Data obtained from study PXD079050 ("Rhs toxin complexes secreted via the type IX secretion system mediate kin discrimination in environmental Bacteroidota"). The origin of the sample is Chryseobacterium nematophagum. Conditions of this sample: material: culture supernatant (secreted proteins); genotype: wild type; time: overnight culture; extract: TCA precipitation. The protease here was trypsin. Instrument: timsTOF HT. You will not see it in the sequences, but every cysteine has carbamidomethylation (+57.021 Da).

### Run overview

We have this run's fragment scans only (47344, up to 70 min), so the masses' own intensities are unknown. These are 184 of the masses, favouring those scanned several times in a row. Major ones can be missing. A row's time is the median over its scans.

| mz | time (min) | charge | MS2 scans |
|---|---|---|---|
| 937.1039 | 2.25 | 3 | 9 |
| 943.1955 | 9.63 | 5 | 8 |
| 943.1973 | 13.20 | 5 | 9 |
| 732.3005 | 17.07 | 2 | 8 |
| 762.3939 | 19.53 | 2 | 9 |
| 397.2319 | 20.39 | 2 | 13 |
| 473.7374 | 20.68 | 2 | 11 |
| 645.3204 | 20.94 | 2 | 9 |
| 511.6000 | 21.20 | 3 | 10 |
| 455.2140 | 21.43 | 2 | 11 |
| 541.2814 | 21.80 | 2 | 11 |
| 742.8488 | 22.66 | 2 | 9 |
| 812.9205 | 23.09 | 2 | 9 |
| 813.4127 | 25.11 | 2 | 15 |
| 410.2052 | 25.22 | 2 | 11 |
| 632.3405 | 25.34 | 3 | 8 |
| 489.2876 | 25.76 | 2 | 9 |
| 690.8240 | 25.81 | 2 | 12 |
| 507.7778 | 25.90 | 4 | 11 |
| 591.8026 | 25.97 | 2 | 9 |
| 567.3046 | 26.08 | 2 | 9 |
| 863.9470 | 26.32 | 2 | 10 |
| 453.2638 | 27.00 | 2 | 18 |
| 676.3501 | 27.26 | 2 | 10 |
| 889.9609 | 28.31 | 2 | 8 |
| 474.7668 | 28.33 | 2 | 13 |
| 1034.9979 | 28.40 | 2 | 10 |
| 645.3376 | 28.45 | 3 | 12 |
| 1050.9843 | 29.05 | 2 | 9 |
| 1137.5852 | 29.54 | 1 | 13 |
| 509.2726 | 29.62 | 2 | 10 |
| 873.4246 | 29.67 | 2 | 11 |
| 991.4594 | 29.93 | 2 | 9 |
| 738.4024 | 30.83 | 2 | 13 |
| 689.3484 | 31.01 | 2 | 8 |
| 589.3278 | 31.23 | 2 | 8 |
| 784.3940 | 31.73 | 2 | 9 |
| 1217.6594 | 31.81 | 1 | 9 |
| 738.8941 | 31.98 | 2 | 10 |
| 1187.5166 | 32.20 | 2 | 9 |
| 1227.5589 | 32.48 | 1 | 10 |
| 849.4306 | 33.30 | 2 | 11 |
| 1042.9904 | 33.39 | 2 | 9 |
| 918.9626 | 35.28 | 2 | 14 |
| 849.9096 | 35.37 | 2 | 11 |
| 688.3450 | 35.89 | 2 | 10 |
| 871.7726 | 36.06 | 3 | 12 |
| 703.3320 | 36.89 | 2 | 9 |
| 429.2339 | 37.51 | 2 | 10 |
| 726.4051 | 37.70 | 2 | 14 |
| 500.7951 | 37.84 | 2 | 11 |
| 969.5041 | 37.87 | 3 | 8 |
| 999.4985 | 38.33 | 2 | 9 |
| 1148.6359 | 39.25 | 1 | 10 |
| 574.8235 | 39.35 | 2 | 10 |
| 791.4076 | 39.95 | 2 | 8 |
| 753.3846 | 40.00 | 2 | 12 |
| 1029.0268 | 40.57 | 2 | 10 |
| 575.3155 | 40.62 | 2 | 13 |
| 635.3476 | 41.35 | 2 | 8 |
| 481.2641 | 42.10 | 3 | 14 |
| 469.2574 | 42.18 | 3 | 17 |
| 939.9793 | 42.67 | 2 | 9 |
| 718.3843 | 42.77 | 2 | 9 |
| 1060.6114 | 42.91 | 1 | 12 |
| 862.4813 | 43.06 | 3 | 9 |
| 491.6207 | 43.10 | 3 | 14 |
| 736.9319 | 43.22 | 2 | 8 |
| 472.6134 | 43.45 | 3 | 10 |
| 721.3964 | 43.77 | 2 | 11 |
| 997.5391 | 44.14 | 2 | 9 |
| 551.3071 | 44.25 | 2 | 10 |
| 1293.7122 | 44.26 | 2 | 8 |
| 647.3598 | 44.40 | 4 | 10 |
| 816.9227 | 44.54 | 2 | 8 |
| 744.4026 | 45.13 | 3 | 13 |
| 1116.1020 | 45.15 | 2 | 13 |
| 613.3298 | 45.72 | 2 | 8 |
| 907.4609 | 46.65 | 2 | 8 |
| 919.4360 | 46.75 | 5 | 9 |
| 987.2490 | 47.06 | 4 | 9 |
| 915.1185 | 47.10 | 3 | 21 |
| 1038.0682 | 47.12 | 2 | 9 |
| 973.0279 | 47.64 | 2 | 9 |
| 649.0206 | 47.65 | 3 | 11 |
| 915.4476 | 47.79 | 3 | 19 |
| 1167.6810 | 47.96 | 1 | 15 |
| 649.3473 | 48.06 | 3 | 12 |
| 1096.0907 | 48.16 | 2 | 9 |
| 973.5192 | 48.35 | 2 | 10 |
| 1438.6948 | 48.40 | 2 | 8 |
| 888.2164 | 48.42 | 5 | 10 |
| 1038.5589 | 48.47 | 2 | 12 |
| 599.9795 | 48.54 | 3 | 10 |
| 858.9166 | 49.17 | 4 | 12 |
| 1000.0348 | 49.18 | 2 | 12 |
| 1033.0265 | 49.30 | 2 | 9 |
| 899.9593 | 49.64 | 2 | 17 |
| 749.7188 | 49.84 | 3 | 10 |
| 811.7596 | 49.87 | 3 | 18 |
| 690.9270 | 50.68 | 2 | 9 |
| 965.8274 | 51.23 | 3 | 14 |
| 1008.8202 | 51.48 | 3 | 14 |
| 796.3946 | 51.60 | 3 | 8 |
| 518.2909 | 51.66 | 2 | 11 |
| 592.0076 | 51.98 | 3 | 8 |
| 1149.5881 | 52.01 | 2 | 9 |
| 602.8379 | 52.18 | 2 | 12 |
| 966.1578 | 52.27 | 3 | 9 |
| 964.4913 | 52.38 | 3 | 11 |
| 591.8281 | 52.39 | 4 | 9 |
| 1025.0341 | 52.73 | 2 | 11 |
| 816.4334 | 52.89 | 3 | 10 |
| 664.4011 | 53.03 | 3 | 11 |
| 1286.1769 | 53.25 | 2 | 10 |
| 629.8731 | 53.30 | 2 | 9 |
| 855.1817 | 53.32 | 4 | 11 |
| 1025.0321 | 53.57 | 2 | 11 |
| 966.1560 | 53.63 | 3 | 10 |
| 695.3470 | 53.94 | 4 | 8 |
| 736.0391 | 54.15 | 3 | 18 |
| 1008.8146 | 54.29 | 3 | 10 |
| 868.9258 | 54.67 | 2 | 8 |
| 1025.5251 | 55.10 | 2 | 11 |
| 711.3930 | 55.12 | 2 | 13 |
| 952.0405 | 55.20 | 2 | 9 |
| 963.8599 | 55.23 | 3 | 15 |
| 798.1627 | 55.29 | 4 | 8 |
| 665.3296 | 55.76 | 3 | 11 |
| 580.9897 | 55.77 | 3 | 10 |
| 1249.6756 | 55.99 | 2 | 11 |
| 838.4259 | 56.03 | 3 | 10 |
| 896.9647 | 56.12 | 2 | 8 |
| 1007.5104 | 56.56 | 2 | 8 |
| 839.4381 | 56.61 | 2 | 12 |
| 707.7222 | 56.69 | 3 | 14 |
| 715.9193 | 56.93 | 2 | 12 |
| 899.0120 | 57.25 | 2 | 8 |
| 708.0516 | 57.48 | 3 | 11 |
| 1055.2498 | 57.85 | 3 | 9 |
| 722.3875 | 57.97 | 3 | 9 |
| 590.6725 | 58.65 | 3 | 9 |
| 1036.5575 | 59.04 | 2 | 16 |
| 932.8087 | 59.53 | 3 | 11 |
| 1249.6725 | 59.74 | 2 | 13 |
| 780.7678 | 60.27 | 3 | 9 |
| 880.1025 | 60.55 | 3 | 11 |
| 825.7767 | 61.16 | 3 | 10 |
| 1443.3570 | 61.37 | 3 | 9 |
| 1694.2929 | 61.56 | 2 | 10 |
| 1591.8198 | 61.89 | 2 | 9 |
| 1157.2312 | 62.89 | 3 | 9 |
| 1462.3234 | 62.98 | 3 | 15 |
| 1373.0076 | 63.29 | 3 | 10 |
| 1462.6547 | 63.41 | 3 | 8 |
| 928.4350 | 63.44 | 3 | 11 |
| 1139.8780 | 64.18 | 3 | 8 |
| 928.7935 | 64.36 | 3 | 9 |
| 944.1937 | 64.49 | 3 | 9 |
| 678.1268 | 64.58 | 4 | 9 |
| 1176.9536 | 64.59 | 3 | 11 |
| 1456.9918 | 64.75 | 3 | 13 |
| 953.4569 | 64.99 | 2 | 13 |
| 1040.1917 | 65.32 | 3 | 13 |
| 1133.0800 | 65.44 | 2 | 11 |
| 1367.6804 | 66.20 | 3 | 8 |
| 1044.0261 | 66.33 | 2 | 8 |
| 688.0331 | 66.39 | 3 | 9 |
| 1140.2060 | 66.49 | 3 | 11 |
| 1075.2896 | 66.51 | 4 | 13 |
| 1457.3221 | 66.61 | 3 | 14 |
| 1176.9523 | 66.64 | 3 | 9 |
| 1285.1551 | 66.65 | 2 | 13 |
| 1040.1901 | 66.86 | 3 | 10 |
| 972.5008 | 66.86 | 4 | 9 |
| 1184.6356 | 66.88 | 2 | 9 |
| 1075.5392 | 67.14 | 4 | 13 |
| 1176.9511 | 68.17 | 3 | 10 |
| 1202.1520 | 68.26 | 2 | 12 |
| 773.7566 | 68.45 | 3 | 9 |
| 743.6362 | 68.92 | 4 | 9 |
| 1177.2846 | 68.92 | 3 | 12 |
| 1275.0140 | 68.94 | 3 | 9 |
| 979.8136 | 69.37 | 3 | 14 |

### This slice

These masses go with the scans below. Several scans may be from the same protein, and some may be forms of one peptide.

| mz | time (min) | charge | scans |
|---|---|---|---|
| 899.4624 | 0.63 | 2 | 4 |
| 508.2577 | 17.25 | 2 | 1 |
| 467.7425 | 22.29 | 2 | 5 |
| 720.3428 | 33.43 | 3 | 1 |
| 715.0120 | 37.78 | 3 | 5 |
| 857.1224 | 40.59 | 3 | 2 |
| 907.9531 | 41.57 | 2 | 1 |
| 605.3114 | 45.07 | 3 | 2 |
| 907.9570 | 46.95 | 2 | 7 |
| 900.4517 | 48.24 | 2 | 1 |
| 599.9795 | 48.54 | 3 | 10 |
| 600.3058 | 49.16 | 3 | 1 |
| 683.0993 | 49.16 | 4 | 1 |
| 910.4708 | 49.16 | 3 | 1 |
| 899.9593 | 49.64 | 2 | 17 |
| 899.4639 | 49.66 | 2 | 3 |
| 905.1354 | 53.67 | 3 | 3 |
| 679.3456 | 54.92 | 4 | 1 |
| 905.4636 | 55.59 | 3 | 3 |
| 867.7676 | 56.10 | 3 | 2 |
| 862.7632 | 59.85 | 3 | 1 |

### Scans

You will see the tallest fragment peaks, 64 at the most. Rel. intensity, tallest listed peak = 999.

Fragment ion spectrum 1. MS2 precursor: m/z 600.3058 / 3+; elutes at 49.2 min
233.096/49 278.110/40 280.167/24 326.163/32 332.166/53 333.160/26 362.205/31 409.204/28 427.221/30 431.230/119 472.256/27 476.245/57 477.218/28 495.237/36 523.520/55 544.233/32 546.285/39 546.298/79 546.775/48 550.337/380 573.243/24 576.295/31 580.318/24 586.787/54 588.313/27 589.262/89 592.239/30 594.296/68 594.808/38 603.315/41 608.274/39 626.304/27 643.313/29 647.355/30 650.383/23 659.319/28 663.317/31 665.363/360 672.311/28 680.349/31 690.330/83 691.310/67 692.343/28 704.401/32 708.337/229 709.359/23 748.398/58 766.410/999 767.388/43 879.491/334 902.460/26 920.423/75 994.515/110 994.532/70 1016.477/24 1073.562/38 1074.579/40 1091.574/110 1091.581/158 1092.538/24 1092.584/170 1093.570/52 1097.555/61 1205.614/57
ID: TMVVYNPDITN[Deamidated]YIVR
Conf.: 0.99
Ion assignments:
b2 233.096
b3 332.166
int(VVY) 362.205
int(PDIT) 427.221
b4 431.230
y9(2+) 546.285
y4 550.337
b5-H2O 576.295
b5 594.296
y10-NH3(2+) 594.808
y10(2+) 603.315
y5 665.363
a6 680.349
b6-H2O 690.330
b6-NH3 691.310
b6 708.337
y6-H2O 748.398
y6 766.410
y7 879.491
b8 920.423
y8 994.515
b9-NH3 1016.477
y9-H2O 1073.562
y9 1091.574
y10 1205.614

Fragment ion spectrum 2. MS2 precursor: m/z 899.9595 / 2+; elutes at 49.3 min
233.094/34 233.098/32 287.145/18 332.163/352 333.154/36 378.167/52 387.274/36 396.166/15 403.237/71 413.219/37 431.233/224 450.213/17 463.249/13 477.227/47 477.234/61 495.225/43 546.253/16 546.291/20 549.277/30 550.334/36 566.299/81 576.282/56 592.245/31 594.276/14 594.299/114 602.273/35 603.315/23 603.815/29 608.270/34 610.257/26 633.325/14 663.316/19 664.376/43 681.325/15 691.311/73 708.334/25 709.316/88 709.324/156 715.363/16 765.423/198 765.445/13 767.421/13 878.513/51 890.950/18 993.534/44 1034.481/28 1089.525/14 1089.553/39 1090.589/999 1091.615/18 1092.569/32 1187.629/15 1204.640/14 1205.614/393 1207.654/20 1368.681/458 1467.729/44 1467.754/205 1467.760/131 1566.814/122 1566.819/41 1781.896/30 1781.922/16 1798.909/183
The same neutral mass as scan 1, at another charge and at about the same time. A modification may sit on another residue here, which would move the fragments between the two sites. The peaks in common include that scan's b2, b3, b4, b5, y4, y10 and y10(2+).
ID: TMVVYN[Deamidated]PDITNYIVR
Conf.: 0.99
Ion assignments:
b2 233.094
b3 332.163
int(VYN[Deamidated]) 378.167
y3 387.274
a4 403.237
b4-H2O 413.219
b4 431.233
int(VVYN[Deamidated]) 477.234
y4 550.334
a5 566.299
b5-H2O 576.282
b5 594.299
y10(2+) 603.315
y10(2+) 13C 603.815
y5 664.376
a6 681.325
b6-H2O 691.311
b6 709.324
y6 765.423
y7 878.513
prec-H2O(2+) 890.950
y8 993.534
b9 1034.481
y9 1090.589
y10 1205.614
y11 1368.681
y12 1467.754
y13 1566.814
prec 1798.909

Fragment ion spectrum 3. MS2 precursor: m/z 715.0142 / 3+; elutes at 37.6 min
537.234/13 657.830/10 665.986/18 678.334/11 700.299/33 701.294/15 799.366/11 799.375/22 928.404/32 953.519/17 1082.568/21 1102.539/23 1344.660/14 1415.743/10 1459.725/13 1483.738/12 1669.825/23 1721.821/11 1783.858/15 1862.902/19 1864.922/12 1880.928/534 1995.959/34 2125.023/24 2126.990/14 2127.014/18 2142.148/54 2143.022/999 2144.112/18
ID: FDPNWKKADIEVYDMSGK
Conf.: 0.99
Ion assignments:
y5 537.234
y17(3+) 665.986
y12(2+) 678.334
y6 700.299
y7 799.366
y8 928.404
b9 1102.539
b11 1344.660
y13 1483.738
y14 1669.825
b14 1721.821
y15 1783.858
y16-H2O 1862.902
y16 1880.928
y17 1995.959
prec 2143.022

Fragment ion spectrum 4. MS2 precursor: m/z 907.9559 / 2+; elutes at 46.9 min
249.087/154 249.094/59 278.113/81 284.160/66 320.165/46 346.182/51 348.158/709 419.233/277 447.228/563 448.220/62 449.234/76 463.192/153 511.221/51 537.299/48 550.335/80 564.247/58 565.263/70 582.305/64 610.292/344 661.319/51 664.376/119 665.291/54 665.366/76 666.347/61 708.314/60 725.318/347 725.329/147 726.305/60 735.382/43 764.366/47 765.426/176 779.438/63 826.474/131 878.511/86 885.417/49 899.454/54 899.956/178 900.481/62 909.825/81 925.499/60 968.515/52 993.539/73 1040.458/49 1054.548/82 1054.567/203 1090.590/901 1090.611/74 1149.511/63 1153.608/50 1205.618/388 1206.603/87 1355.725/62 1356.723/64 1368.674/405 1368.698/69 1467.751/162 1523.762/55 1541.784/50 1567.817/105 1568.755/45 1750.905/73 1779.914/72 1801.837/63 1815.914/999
Relative to scan 2, this peptide measures about 15.99 Da heavier. Recurring here: that scan's y5, y6, y7, y8, y9, y10, y11 and y12. Moved by the same mass: that scan's b2 to 249.087, b3 to 348.158, b4 to 447.228, b5 to 610.292, b6 to 725.318.
ID: TM[Oxidation]VVYN[Deamidated]PDITNYIVR
Conf.: 0.99
Ion assignments:
b2 249.087
int(NY) 278.113
b3-CH4SO 284.160
a3 320.165
int(M[Oxidation]VV) 346.182
b3 348.158
a4 419.233
b4 447.228
y4 550.335
b5 610.292
b6-CH4SO 661.319
y5 664.376
b6 725.318
y6 765.426
y7 878.511
y8 993.539
y9 1090.590
y10 1205.618
y11 1368.674
y12 1467.751

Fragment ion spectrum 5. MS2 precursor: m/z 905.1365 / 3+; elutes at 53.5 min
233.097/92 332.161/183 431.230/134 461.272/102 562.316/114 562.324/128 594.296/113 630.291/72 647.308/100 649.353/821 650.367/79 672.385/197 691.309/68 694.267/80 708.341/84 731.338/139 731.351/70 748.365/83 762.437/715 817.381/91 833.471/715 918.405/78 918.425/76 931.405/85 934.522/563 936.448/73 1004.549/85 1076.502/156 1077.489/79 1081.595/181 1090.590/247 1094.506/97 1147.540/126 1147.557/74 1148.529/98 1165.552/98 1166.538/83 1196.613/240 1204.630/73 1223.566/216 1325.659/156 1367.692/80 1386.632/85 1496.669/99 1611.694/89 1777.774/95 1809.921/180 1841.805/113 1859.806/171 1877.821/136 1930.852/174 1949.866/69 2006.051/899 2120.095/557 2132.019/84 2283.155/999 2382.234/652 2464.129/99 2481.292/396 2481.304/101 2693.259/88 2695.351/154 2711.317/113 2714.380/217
Relative to scan 2, this peptide measures about 914.48 Da heavier. The peaks in common include that scan's b2, b3, b4 and b5. Shifted by that mass: that scan's y10 to 2120.095 (y17 here), y11 to 2283.155 (y18 here), y12 to 2382.234 (y19 here), y13 to 2481.292 (y20 here).
ID: TMVVYNPDITNYIVRFDPNWKK
Conf.: 0.90
Ion assignments:
b2 233.097
b3 332.161
b4 431.230
b5 594.296
y5 672.385
b6-NH3 691.309
b6 708.341
y8 1090.590
y16 2006.051
y17 2120.095
y18 2283.155
y19 2382.234
y20 2481.292
Probably mixed in: FGTINNTSTGTAGYEDFTAISTNVTK (3+, m/z 904.10): y4 461.272, y5 562.324, y6 649.353, b7 748.365, y7 762.437, y8 833.471, y9 934.522, b9 936.448, y10 1081.595, b11 1094.506, b12 1165.552, y11 1196.613, y12 1325.659, b18 1877.821

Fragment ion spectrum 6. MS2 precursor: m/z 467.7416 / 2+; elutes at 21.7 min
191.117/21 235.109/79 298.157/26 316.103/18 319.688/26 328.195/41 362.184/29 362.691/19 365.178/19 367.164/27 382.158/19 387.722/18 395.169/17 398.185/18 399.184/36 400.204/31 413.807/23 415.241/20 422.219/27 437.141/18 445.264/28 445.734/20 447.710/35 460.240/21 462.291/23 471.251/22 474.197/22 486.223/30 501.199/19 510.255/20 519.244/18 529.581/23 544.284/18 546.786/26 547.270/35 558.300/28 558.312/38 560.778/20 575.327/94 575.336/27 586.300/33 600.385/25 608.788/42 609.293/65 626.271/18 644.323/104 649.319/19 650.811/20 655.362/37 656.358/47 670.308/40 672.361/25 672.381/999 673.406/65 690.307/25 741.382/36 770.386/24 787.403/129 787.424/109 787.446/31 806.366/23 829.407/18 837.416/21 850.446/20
ID: FDPNWKK
Conf.: 0.95
Ion assignments:
a2 235.109
int(PNW) 398.185
b4 474.197
y4-NH3 558.300
y4 575.327
y5-NH3 655.362
y5 672.381
y6-NH3 770.386
y6 787.403

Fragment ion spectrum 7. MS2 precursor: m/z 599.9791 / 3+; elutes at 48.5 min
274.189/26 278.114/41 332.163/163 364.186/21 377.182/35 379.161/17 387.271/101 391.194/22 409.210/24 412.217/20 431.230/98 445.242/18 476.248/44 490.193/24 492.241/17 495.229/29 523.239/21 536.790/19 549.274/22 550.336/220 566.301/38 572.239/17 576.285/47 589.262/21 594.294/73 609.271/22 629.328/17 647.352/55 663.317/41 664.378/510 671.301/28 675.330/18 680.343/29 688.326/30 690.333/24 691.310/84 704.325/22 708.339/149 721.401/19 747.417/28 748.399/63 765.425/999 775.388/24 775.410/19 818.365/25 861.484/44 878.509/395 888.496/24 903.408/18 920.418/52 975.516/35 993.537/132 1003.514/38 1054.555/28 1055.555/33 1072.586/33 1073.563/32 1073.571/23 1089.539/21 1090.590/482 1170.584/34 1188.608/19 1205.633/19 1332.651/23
Relative to scan 1, the neutral mass is about 0.98 Da lighter. The peaks in common include that scan's b3, b4, b5, b6, b8 and y4. Moved by the same mass: that scan's y5 to 664.378, y6 to 765.425, y7 to 878.509, y8 to 993.537, y9 to 1090.590.
ID: TMVVYNPDITNYIVR
Conf.: 0.99
Ion assignments:
y2 274.189
int(YN) 278.114
b3 332.163
int(VYN) 377.182
int(TNY) 379.161
y3 387.271
int(NYI) 391.194
b4 431.230
int(VVYN) 476.248
int(YNPD) 490.193
int(ITNY) 492.241
y9-H2O(2+) 536.790
y4 550.336
a5 566.301
b5-H2O 576.285
b5 594.294
y5-NH3 647.352
y5 664.378
a6 680.343
b6-H2O 690.333
b6-NH3 691.310
int(PDITNY) 704.325
b6 708.339
y6-H2O 747.417
y6-NH3 748.399
y6 765.425
y7-NH3 861.484
y7 878.509
b8 920.418
y8 993.537
y9-H2O 1072.586
y9-NH3 1073.563
y9 1090.590

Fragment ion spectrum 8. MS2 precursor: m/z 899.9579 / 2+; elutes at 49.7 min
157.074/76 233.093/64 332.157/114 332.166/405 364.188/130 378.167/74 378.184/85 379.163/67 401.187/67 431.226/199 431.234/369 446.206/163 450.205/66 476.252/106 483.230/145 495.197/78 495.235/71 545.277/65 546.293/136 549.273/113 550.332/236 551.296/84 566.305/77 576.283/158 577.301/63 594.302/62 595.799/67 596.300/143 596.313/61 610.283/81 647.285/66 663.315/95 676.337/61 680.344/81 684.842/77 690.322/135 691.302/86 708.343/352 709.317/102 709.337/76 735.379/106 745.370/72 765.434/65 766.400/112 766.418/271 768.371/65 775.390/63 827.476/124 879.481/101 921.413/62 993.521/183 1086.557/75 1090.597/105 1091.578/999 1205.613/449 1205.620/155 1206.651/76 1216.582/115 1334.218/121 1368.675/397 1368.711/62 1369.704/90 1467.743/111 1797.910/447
Same precursor as scan 2 and at about the same time. A modification may sit on another residue here, which would move the fragments between the two sites. The peaks in common include that scan's b2, b3, b4, b5, y4, y10, y11 and y12.
ID: TMVVYNPDITN[Deamidated]YIVR
Conf.: 0.95
Ion assignments:
b2 233.093
b3 332.166
b4 431.234
int(VVYN) 476.252
y9(2+) 546.293
y4 550.332
a5 566.305
b5-H2O 576.283
b5 594.302
y11-NH3(2+) 676.337
a6 680.344
y11(2+) 684.842
b6-H2O 690.322
b6-NH3 691.302
b6 708.343
y6 766.418
y13-NH3(2+) 775.390
y7 879.481
y9 1091.578
y10 1205.613
y11 1368.675
y12 1467.743

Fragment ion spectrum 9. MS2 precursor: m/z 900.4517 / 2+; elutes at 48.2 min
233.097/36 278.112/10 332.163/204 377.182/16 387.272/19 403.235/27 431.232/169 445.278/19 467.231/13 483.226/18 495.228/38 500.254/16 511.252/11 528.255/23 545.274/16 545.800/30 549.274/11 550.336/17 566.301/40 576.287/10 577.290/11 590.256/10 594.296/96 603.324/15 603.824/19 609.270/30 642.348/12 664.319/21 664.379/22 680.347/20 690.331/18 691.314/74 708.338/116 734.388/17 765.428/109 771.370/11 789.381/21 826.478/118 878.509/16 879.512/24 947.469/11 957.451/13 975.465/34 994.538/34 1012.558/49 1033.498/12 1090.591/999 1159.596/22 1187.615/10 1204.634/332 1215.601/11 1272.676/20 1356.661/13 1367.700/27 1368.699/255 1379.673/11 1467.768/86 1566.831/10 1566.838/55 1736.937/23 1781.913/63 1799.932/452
ID: TMVVYN[Deamidated]PDITNYIVR with an M+1 precursor
Conf.: 0.90
Ion assignments:
b2 233.097
int(NY) 278.112
b3 332.163
y3 387.272
a4 403.235
b4 431.232
y9(2+) 545.800
y4 550.336
a5 566.301
b5-H2O 576.287
b5-H2O 13C 577.290
b5 594.296
y5 664.379
b6-H2O 691.314
y12(2+) 734.388
y6 765.428
y7 878.509
y7 13C 879.512
y9 1090.591
y10-H2O 1187.615
y11 1368.699
y12 1467.768
y13 1566.831

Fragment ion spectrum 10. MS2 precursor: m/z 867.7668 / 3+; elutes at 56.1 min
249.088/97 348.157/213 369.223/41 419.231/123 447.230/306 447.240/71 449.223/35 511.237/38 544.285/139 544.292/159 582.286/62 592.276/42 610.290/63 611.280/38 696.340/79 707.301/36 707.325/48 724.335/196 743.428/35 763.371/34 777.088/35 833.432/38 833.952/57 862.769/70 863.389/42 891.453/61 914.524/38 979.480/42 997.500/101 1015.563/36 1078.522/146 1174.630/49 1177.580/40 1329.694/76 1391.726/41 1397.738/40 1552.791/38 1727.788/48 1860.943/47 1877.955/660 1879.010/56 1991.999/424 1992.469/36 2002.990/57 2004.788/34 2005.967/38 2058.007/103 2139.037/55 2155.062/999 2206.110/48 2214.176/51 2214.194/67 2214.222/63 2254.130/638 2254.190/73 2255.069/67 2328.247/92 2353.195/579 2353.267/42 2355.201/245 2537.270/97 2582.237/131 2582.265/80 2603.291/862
Compared with scan 4, the neutral mass is about 786.38 Da heavier. The peaks in common include scan 4's b2, b3, b4 and b5. Shifted by that mass: scan 4's y10 to 1991.999 (y16 here), y12 to 2254.130 (y18 here).
ID: TM[Oxidation]VVYNPDITNYIVRFDPNWK
Conf.: 0.99
Ion assignments:
b2 249.088
b3 348.157
a4 419.231
b4 447.230
y3 447.240
y4 544.285
b5-H2O 592.276
b5 610.290
a6 696.340
b6-NH3 707.301
b6 724.335
y13(2+) 833.432
y9 1174.630
y12 1552.791
y15-NH3 1860.943
y15 1877.955
y16 1991.999
b17 2058.007
b18 2155.062
y18 2254.130
y19 2353.195

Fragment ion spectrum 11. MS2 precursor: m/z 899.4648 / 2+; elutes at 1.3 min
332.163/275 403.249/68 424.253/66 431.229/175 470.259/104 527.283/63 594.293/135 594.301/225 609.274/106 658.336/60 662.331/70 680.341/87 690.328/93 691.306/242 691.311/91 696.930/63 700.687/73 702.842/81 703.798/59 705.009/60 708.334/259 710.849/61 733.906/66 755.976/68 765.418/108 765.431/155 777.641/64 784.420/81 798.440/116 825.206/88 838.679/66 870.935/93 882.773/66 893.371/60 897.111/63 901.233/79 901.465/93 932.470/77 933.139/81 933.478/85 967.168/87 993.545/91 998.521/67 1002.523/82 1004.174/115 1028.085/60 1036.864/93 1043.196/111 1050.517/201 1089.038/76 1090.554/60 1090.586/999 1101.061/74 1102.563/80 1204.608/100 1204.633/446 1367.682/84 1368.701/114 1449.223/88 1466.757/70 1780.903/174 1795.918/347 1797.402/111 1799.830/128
The same neutral mass as scan 7, in a different charge state, but 47 min earlier. The peaks in common include scan 7's b3, b4, b5, b6, y6, y8 and y9.
ID: TMVVYNPDITNYIVR
Conf.: 0.90
Ion assignments:
b3 332.163
b4 431.229
b5 594.293
y10-NH3(2+) 594.301
a6 680.341
b6-H2O 690.328
b6-NH3 691.311
b6 708.334
y6 765.431
y8 993.545
y9 1090.586
y10 1204.633
y11 1367.682
y12 1466.757

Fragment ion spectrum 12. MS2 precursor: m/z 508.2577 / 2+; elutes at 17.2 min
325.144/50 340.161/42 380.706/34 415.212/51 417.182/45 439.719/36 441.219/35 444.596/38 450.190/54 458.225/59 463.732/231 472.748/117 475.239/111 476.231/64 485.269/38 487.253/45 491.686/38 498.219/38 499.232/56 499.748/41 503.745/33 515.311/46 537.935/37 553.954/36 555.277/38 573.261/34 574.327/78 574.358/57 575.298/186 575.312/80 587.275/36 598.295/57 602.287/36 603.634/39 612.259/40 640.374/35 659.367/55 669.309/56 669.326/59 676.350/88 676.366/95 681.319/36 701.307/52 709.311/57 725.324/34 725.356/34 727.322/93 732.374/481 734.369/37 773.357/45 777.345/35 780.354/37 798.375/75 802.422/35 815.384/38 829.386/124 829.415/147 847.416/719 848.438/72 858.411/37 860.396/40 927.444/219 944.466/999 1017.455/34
ID: APNGTVQ[Deamidated]EAK
Conf.: 0.95
Ion assignments:
b4 340.161
y8-H2O(2+) 415.212
y4-H2O 458.225
y9-H2O(2+) 463.732
y4 476.231
prec-NH3(2+) 499.748
y5 575.298
b7 669.326
y6 676.350
b8-H2O 780.354
b8 798.375
y8-H2O 829.415
y8 847.416
y9-NH3 927.444
y9 944.466

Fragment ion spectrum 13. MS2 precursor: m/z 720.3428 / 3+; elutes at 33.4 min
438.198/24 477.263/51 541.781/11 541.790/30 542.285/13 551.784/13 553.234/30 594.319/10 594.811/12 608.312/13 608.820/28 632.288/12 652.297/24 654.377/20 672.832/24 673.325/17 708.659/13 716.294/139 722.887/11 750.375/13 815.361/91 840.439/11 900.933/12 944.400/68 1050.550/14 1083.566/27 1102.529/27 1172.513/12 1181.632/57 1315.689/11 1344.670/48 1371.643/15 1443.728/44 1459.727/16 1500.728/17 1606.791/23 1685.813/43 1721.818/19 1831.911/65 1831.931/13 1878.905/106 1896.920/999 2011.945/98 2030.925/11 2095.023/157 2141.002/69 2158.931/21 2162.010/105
Against scan 3, this peptide measures about 15.99 Da heavier. The peaks in common include that scan's b9, b11 and b14. Shifted by that mass: that scan's y6 to 716.294, y7 to 815.361, y8 to 944.400, y14 to 1685.813, y16 to 1896.920.
ID: FDPNWKKADIEVYDM[Oxidation]SGK
Conf.: 0.99
Ion assignments:
y4 438.198
y5 553.234
b10(2+) 608.312
y6-CH4SO 652.297
int(PNWKK) 654.377
b11(2+) 672.832
y6 716.294
y13(2+) 750.375
y7 815.361
y8 944.400
b9 1102.529
y10 1172.513
b11 1344.670
y12 1371.643
b12 1443.728
b13 1606.791
y14 1685.813
b14 1721.818
y16-H2O 1878.905
y16 1896.920
y17 2011.945

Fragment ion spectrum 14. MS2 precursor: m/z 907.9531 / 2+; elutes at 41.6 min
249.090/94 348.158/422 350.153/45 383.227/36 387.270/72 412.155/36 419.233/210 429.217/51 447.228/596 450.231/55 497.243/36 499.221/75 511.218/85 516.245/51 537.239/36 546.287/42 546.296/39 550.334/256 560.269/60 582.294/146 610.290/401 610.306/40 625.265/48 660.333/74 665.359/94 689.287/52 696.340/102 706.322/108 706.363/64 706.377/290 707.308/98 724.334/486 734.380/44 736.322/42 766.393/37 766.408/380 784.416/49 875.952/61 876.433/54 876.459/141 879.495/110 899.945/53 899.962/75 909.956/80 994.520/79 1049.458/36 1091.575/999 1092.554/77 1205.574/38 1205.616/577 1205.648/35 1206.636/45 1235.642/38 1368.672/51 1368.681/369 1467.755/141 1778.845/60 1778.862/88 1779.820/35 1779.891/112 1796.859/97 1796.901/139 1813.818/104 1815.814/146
The same precursor as scan 4, but 5 min earlier. A modification may sit on another residue here, which would move the fragments between the two sites. The peaks in common include that scan's b2, b3, b4, b5, y4, y10, y11 and y12.
ID: TM[Oxidation]VVYNPDITN[Deamidated]YIVR
Conf.: 0.99
Ion assignments:
b2 249.090
b3 348.158
b4-CH4SO 383.227
y3 387.270
a4 419.233
b4-H2O 429.217
b4 447.228
y9(2+) 546.287
b5-CH4SO 546.296
y4 550.334
a5 582.294
b5 610.290
b6-CH4SO 660.333
y5 665.359
a6 696.340
b6-H2O 706.322
b6-NH3 707.308
b6 724.334
y12(2+) 734.380
y6 766.408
prec-CH4SO(2+) 875.952
y7 879.495
y8 994.520
y9 1091.575
y10 1205.616
y11 1368.681
y12 1467.755

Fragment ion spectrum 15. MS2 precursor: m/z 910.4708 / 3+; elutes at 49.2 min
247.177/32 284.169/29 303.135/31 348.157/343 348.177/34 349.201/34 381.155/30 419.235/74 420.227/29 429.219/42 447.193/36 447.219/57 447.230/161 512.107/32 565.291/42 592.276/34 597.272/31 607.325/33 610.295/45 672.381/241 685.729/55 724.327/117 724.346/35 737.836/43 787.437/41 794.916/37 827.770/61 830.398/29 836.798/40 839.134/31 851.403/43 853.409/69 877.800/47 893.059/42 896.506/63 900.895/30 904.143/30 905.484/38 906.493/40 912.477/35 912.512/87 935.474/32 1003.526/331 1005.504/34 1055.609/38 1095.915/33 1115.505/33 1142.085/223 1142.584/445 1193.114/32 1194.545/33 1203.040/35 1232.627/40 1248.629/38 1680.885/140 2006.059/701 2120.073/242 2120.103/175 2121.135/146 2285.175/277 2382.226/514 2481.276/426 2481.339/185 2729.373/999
Relative to scan 5, this peptide measures about 16.00 Da heavier. Recurring here: scan 5's y5, y16, y17, y19 and y20. Shifted by that mass: that scan's b3 to 348.157, b4 to 447.230, b5 to 610.295, b6 to 724.327.
ID: TM[Oxidation]VVYNPDITNYIVRFDPNWKK
Conf.: 0.90
Ion assignments:
b3 348.157
a4 419.235
b4-H2O 429.219
b4 447.230
b5-H2O 592.276
b5 610.295
y5 672.381
b6 724.327
y20(3+) 827.770
y16(2+) 1003.526
y18(2+) 1142.085
y18(2+) 13C 1142.584
y20-NH3(2+) 1232.627
y13 1680.885
y16 2006.059
y17 2120.103
y19 2382.226
y20 2481.276
prec 2729.373

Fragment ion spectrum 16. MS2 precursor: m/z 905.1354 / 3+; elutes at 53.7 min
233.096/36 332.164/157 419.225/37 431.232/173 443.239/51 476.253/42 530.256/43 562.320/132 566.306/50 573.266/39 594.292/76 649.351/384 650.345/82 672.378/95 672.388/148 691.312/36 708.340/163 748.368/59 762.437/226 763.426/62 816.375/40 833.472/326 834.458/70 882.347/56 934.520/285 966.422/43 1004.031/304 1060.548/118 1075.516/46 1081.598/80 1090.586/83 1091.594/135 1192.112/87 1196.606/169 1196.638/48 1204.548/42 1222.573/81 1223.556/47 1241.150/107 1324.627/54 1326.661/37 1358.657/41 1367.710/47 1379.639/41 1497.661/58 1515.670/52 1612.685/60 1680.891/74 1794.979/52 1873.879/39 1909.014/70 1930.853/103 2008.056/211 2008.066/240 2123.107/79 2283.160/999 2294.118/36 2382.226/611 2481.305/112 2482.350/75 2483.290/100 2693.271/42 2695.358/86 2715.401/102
The same precursor as scan 5 and at about the same time. Shared peaks include that scan's b4, b5, b6, y5, y8, y18, y19 and y20.
ID: TMVVYNPDITNYIVRFDPNWKK
Conf.: 0.90
Ion assignments:
b2 233.096
b3 332.164
b4 431.232
int(VVYN) 476.253
a5 566.306
b5 594.292
y5 672.388
b6-NH3 691.312
b6 708.340
y17(2+) 1060.548
y8 1090.586
y20(2+) 1241.150
y13 1680.891
y15 1909.014
y18 2283.160
y19 2382.226
y20 2481.305
Probably mixed in: FGTINNTSTGTAGYEDFTAISTNVTK (3+, m/z 904.10): y5 562.320, y6 649.351, b7 748.368, y7 762.437, y8 833.472, y9 934.520, y10 1081.598, b13 1222.573

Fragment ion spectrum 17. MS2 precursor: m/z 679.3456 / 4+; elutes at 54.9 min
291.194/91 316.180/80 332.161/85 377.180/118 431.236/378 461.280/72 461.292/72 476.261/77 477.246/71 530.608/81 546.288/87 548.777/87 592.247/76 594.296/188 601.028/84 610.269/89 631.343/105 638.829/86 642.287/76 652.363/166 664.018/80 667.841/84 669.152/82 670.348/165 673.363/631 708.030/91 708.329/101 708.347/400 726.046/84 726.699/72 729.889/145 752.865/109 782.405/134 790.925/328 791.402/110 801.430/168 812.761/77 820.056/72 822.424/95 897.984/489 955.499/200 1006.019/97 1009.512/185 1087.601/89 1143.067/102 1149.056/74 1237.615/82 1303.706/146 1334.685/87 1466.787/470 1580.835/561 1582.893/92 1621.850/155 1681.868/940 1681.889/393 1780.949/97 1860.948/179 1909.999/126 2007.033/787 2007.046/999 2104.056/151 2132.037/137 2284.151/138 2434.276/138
Relative to scan 5, this peptide measures about 0.97 Da heavier. Shared peaks include that scan's b3, b4, b5 and b6. Shifted by that mass: that scan's y5 to 673.363, y16 to 2007.033, y18 to 2284.151.
ID: TMVVYNPDITNYIVRFDPN[Deamidated]WKK
Conf.: 0.95
Ion assignments:
b3 332.161
b4 431.236
y3 461.292
y8(2+) 546.288
b5 594.296
y10(2+) 652.363
y5 673.363
b6 708.347
y12-NH3(2+) 782.405
y12(2+) 790.925
y14(2+) 897.984
y15(2+) 955.499
y10 1303.706
y11 1466.787
y12 1580.835
y13 1681.868
y15 1909.999
y16 2007.033
y17-NH3 2104.056
y18 2284.151

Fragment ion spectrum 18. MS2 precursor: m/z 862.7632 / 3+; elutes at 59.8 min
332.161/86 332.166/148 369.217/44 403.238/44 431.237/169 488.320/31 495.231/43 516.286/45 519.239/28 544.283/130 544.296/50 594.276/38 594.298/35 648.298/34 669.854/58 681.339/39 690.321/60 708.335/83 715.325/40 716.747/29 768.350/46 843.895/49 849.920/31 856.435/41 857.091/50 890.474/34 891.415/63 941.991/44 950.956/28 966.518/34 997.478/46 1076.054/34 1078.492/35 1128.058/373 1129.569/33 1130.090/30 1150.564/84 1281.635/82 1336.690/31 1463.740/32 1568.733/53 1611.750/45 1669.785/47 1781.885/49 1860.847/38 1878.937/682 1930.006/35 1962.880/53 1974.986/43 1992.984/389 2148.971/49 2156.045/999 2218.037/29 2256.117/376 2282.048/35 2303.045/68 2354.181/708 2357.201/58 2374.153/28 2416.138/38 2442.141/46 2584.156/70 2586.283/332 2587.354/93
ID: TMVVYNPDITN[Deamidated]YIVRFDPNWK
Conf.: 0.35
Ion assignments:
b3 332.166
a4 403.238
b4 431.237
y4 544.283
b5 594.298
b6-H2O 690.321
b6 708.335
prec-NH3(3+) 857.091
y18(2+) 1128.058
y14 1781.885
y15 1878.937
y16-H2O 1974.986
y16 1992.984
y17 2156.045
y19 2354.181
prec 2586.283

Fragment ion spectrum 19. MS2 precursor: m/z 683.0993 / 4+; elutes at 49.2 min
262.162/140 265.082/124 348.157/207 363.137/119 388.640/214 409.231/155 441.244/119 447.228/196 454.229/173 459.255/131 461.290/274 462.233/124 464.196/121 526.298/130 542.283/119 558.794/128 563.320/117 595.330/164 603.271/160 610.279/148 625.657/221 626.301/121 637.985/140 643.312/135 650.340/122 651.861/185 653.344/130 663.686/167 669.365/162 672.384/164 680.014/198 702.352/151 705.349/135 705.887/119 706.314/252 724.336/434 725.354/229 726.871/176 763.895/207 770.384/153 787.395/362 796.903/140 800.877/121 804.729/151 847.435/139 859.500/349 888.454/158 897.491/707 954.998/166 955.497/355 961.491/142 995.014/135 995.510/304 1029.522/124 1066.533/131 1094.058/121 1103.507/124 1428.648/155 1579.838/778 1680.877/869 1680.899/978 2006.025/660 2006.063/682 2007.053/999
Same neutral mass as scan 15, in a different charge state and at about the same time. The peaks in common include that scan's b3, b4, b6, y5, y13 and y16.
ID: TM[Oxidation]VVYNPDITNYIVRFDPNWKK
Conf.: 0.99
Ion assignments:
b3 348.157
b4 447.228
y3 461.290
y9(2+) 595.330
b5 610.279
y10(2+) 651.861
y16(3+) 669.365
y5 672.384
b6-H2O 706.314
b6 724.336
y6-NH3 770.384
y6 787.395
y14(2+) 897.491
y15(2+) 954.998
y15(2+) 13C 955.497
y16-NH3(2+) 995.014
y16-NH3(2+) 13C 995.510
b17(2+) 1029.522
y12 1579.838
y13 1680.877
y16 2006.063
y16 13C 2007.053

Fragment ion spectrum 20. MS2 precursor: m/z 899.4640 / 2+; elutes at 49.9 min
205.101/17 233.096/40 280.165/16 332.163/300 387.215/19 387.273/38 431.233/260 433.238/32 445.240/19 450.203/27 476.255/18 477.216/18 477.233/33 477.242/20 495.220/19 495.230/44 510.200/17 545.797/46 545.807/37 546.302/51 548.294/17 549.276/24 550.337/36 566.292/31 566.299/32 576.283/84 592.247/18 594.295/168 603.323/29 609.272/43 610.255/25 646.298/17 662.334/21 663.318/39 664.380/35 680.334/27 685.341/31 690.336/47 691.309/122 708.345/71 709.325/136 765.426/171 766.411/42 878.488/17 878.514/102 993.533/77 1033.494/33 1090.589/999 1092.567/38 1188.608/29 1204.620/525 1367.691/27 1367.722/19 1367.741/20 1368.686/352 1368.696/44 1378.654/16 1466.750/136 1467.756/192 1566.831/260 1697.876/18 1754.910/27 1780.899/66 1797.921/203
The same precursor as scan 11, but 49 min later. Shared peaks include that scan's b5, b6, y6, y8, y9, y10, y11 and y12.
ID: TMVVYNPDITNYIVR
Conf.: 0.99
Ion assignments:
a2 205.101
b2 233.096
b3 332.163
y3 387.273
b4 431.233
y9(2+) 545.797
y9(2+) 13C 546.302
y4 550.337
a5 566.299
b5-H2O 576.283
b5 594.295
y5 664.380
b6-H2O 690.336
b6-NH3 691.309
b6 708.345
y6 765.426
y7 878.514
y8 993.533
b9 1033.494
y9 1090.589
y10 1204.620
y11 1367.691
y12 1466.750
y12 13C 1467.756
prec 1797.921

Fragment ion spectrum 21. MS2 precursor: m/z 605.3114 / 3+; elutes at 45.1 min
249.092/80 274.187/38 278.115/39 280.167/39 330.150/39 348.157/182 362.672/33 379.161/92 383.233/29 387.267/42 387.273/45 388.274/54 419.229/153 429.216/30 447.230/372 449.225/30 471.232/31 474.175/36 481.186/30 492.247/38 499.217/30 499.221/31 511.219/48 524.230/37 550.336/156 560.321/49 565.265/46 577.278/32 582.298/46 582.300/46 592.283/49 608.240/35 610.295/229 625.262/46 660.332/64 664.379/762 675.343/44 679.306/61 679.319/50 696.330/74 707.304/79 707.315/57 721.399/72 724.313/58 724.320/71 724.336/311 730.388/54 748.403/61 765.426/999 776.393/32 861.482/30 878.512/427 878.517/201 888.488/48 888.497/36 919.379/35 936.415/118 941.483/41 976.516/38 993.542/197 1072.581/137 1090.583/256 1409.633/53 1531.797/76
Relative to scan 14, this peptide measures about 0.98 Da lighter. The peaks in common include that scan's b2, b3, b4, b5, b6, y3 and y4. Shifted by that mass: scan 14's y5 to 664.379, y6 to 765.426, y7 to 878.512, y8 to 993.542, y9 to 1090.583.
ID: TM[Oxidation]VVYNPDITNYIVR
Conf.: 0.99
Ion assignments:
b2 249.092
y2 274.187
int(YN) 278.115
b3-H2O 330.150
b3 348.157
int(TNY) 379.161
b4-CH4SO 383.233
y3 387.273
b4-H2O 429.216
b4 447.230
int(ITNY) 492.247
y4 550.336
a5 582.298
b5-H2O 592.283
b5 610.295
y5 664.379
y11-H2O(2+) 675.343
b6-NH3 707.304
b6 724.336
y6-NH3 748.403
y6 765.426
y7-NH3 861.482
y7 878.512
b8-NH3 919.379
b8 936.415
y8-NH3 976.516
y8 993.542
y9-H2O 1072.581
y9 1090.583
b12-H2O 1409.633

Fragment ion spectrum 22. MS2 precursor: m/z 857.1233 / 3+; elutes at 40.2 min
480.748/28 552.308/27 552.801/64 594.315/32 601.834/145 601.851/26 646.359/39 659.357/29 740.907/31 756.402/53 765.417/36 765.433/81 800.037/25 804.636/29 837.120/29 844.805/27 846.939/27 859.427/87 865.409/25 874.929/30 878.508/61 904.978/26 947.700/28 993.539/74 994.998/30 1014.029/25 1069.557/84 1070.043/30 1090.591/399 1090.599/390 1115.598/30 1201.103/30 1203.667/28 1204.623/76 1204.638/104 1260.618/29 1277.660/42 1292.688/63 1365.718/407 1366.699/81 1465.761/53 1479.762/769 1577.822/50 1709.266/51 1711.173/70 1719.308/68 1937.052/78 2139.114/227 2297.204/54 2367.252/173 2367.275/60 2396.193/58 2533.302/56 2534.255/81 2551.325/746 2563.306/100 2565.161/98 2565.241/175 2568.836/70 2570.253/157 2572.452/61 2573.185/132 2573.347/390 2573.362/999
Relative to scan 7, the neutral mass is about 771.43 Da heavier. Recurring here: that scan's y6, y7, y8 and y9. Moved by the same mass: scan 7's b5 to 1365.718 (b12 here), b6 to 1479.762 (b13 here).
ID: TTTKPSRTMVVYNPDITNYIVR
Conf.: 0.90
Ion assignments:
y10-NH3(2+) 594.315
b11(2+) 601.834
y6 765.433
y7 878.508
y8 993.539
y18(2+) 1069.557
y9 1090.591
y10 1204.638
b12 1365.718
b13 1479.762
y20 2367.252

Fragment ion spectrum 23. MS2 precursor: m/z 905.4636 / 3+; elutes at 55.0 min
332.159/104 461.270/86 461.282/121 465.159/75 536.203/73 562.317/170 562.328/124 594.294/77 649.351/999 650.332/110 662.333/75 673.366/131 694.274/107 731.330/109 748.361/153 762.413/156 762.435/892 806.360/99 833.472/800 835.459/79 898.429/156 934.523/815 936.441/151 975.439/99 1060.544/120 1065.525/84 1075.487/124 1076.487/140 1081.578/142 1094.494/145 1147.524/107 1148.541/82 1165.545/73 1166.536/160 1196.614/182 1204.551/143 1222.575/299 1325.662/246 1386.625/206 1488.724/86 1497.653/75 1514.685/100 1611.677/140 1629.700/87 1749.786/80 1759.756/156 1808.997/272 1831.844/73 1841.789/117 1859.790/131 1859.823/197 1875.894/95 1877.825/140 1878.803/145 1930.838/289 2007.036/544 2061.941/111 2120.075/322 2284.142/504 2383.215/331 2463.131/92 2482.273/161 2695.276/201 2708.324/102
The same neutral mass as scan 17, at another charge and at about the same time. The peaks in common include scan 17's b3, b5, y3, y5, y16 and y18.
ID: TMVVYNPDITNYIVRFDPN[Deamidated]WKK
Conf.: 0.80
Ion assignments:
b3 332.159
y3 461.282
b5 594.294
y5 673.366
y16 2007.036
y18 2284.142
y19 2383.215
y20 2482.273

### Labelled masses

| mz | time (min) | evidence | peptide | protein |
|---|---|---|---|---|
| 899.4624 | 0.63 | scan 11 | TMVVYNPDITNYIVR | T9SS C-terminal target domain-containing protein (A0A3M7LCL1) |
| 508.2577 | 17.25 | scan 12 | APNGTVQ[Deamidated]EAK | T9SS C-terminal target domain-containing protein (A0A3M7LCL1) |
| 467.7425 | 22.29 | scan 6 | FDPNWKK | T9SS C-terminal target domain-containing protein (A0A3M7LCL1) |
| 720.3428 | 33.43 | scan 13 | FDPNWKKADIEVYDM[Oxidation]SGK | T9SS C-terminal target domain-containing protein (A0A3M7LCL1) |
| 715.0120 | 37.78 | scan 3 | FDPNWKKADIEVYDMSGK | T9SS C-terminal target domain-containing protein (A0A3M7LCL1) |
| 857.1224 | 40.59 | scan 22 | TTTKPSRTMVVYNPDITNYIVR | T9SS C-terminal target domain-containing protein (A0A3M7LCL1) |
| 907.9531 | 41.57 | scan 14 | TM[Oxidation]VVYNPDITN[Deamidated]YIVR | T9SS C-terminal target domain-containing protein (A0A3M7LCL1) |
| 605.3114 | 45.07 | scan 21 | TM[Oxidation]VVYNPDITNYIVR | T9SS C-terminal target domain-containing protein (A0A3M7LCL1) |
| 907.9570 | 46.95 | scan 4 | TM[Oxidation]VVYN[Deamidated]PDITNYIVR | T9SS C-terminal target domain-containing protein (A0A3M7LCL1) |
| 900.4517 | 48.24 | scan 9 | TMVVYN[Deamidated]PDITNYIVR with an M+1 precursor | T9SS C-terminal target domain-containing protein (A0A3M7LCL1) |
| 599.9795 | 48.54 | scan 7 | TMVVYNPDITNYIVR | T9SS C-terminal target domain-containing protein (A0A3M7LCL1) |
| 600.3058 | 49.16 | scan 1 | TMVVYNPDITN[Deamidated]YIVR | T9SS C-terminal target domain-containing protein (A0A3M7LCL1) |
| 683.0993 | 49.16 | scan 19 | TM[Oxidation]VVYNPDITNYIVRFDPNWKK | T9SS C-terminal target domain-containing protein (A0A3M7LCL1) |
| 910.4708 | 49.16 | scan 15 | TM[Oxidation]VVYNPDITNYIVRFDPNWKK | T9SS C-terminal target domain-containing protein (A0A3M7LCL1) |
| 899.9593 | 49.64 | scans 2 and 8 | TMVVYN[Deamidated]PDITNYIVR | T9SS C-terminal target domain-containing protein (A0A3M7LCL1) |
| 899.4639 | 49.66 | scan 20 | TMVVYNPDITNYIVR | T9SS C-terminal target domain-containing protein (A0A3M7LCL1) |
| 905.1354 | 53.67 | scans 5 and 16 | TMVVYNPDITNYIVRFDPNWKK | T9SS C-terminal target domain-containing protein (A0A3M7LCL1) |
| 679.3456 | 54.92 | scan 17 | TMVVYNPDITNYIVRFDPN[Deamidated]WKK | T9SS C-terminal target domain-containing protein (A0A3M7LCL1) |
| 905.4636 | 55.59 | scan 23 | TMVVYNPDITNYIVRFDPN[Deamidated]WKK (uncertain) | T9SS C-terminal target domain-containing protein (A0A3M7LCL1), if the peptide is right |
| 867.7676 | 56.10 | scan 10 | TM[Oxidation]VVYNPDITNYIVRFDPNWK | T9SS C-terminal target domain-containing protein (A0A3M7LCL1) |
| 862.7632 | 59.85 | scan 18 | TMVVYNPDITN[Deamidated]YIVRFDPNWK (only a guess) | T9SS C-terminal target domain-containing protein (A0A3M7LCL1), if the peptide is right |

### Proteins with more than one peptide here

- Scans 1, 2, 3, 4, 5, 6, 7, 8, 9, 10, 11, 12, 13, 14, 15, 16, 17, 19, 20, 21 and 22: 7 peptides of T9SS C-terminal target domain-containing protein (D1632_04700, A0A3M7LCL1). These scans cover residues 533-542 and 570-609 of its 653 residues. Scans 18 and 23 may belong here too.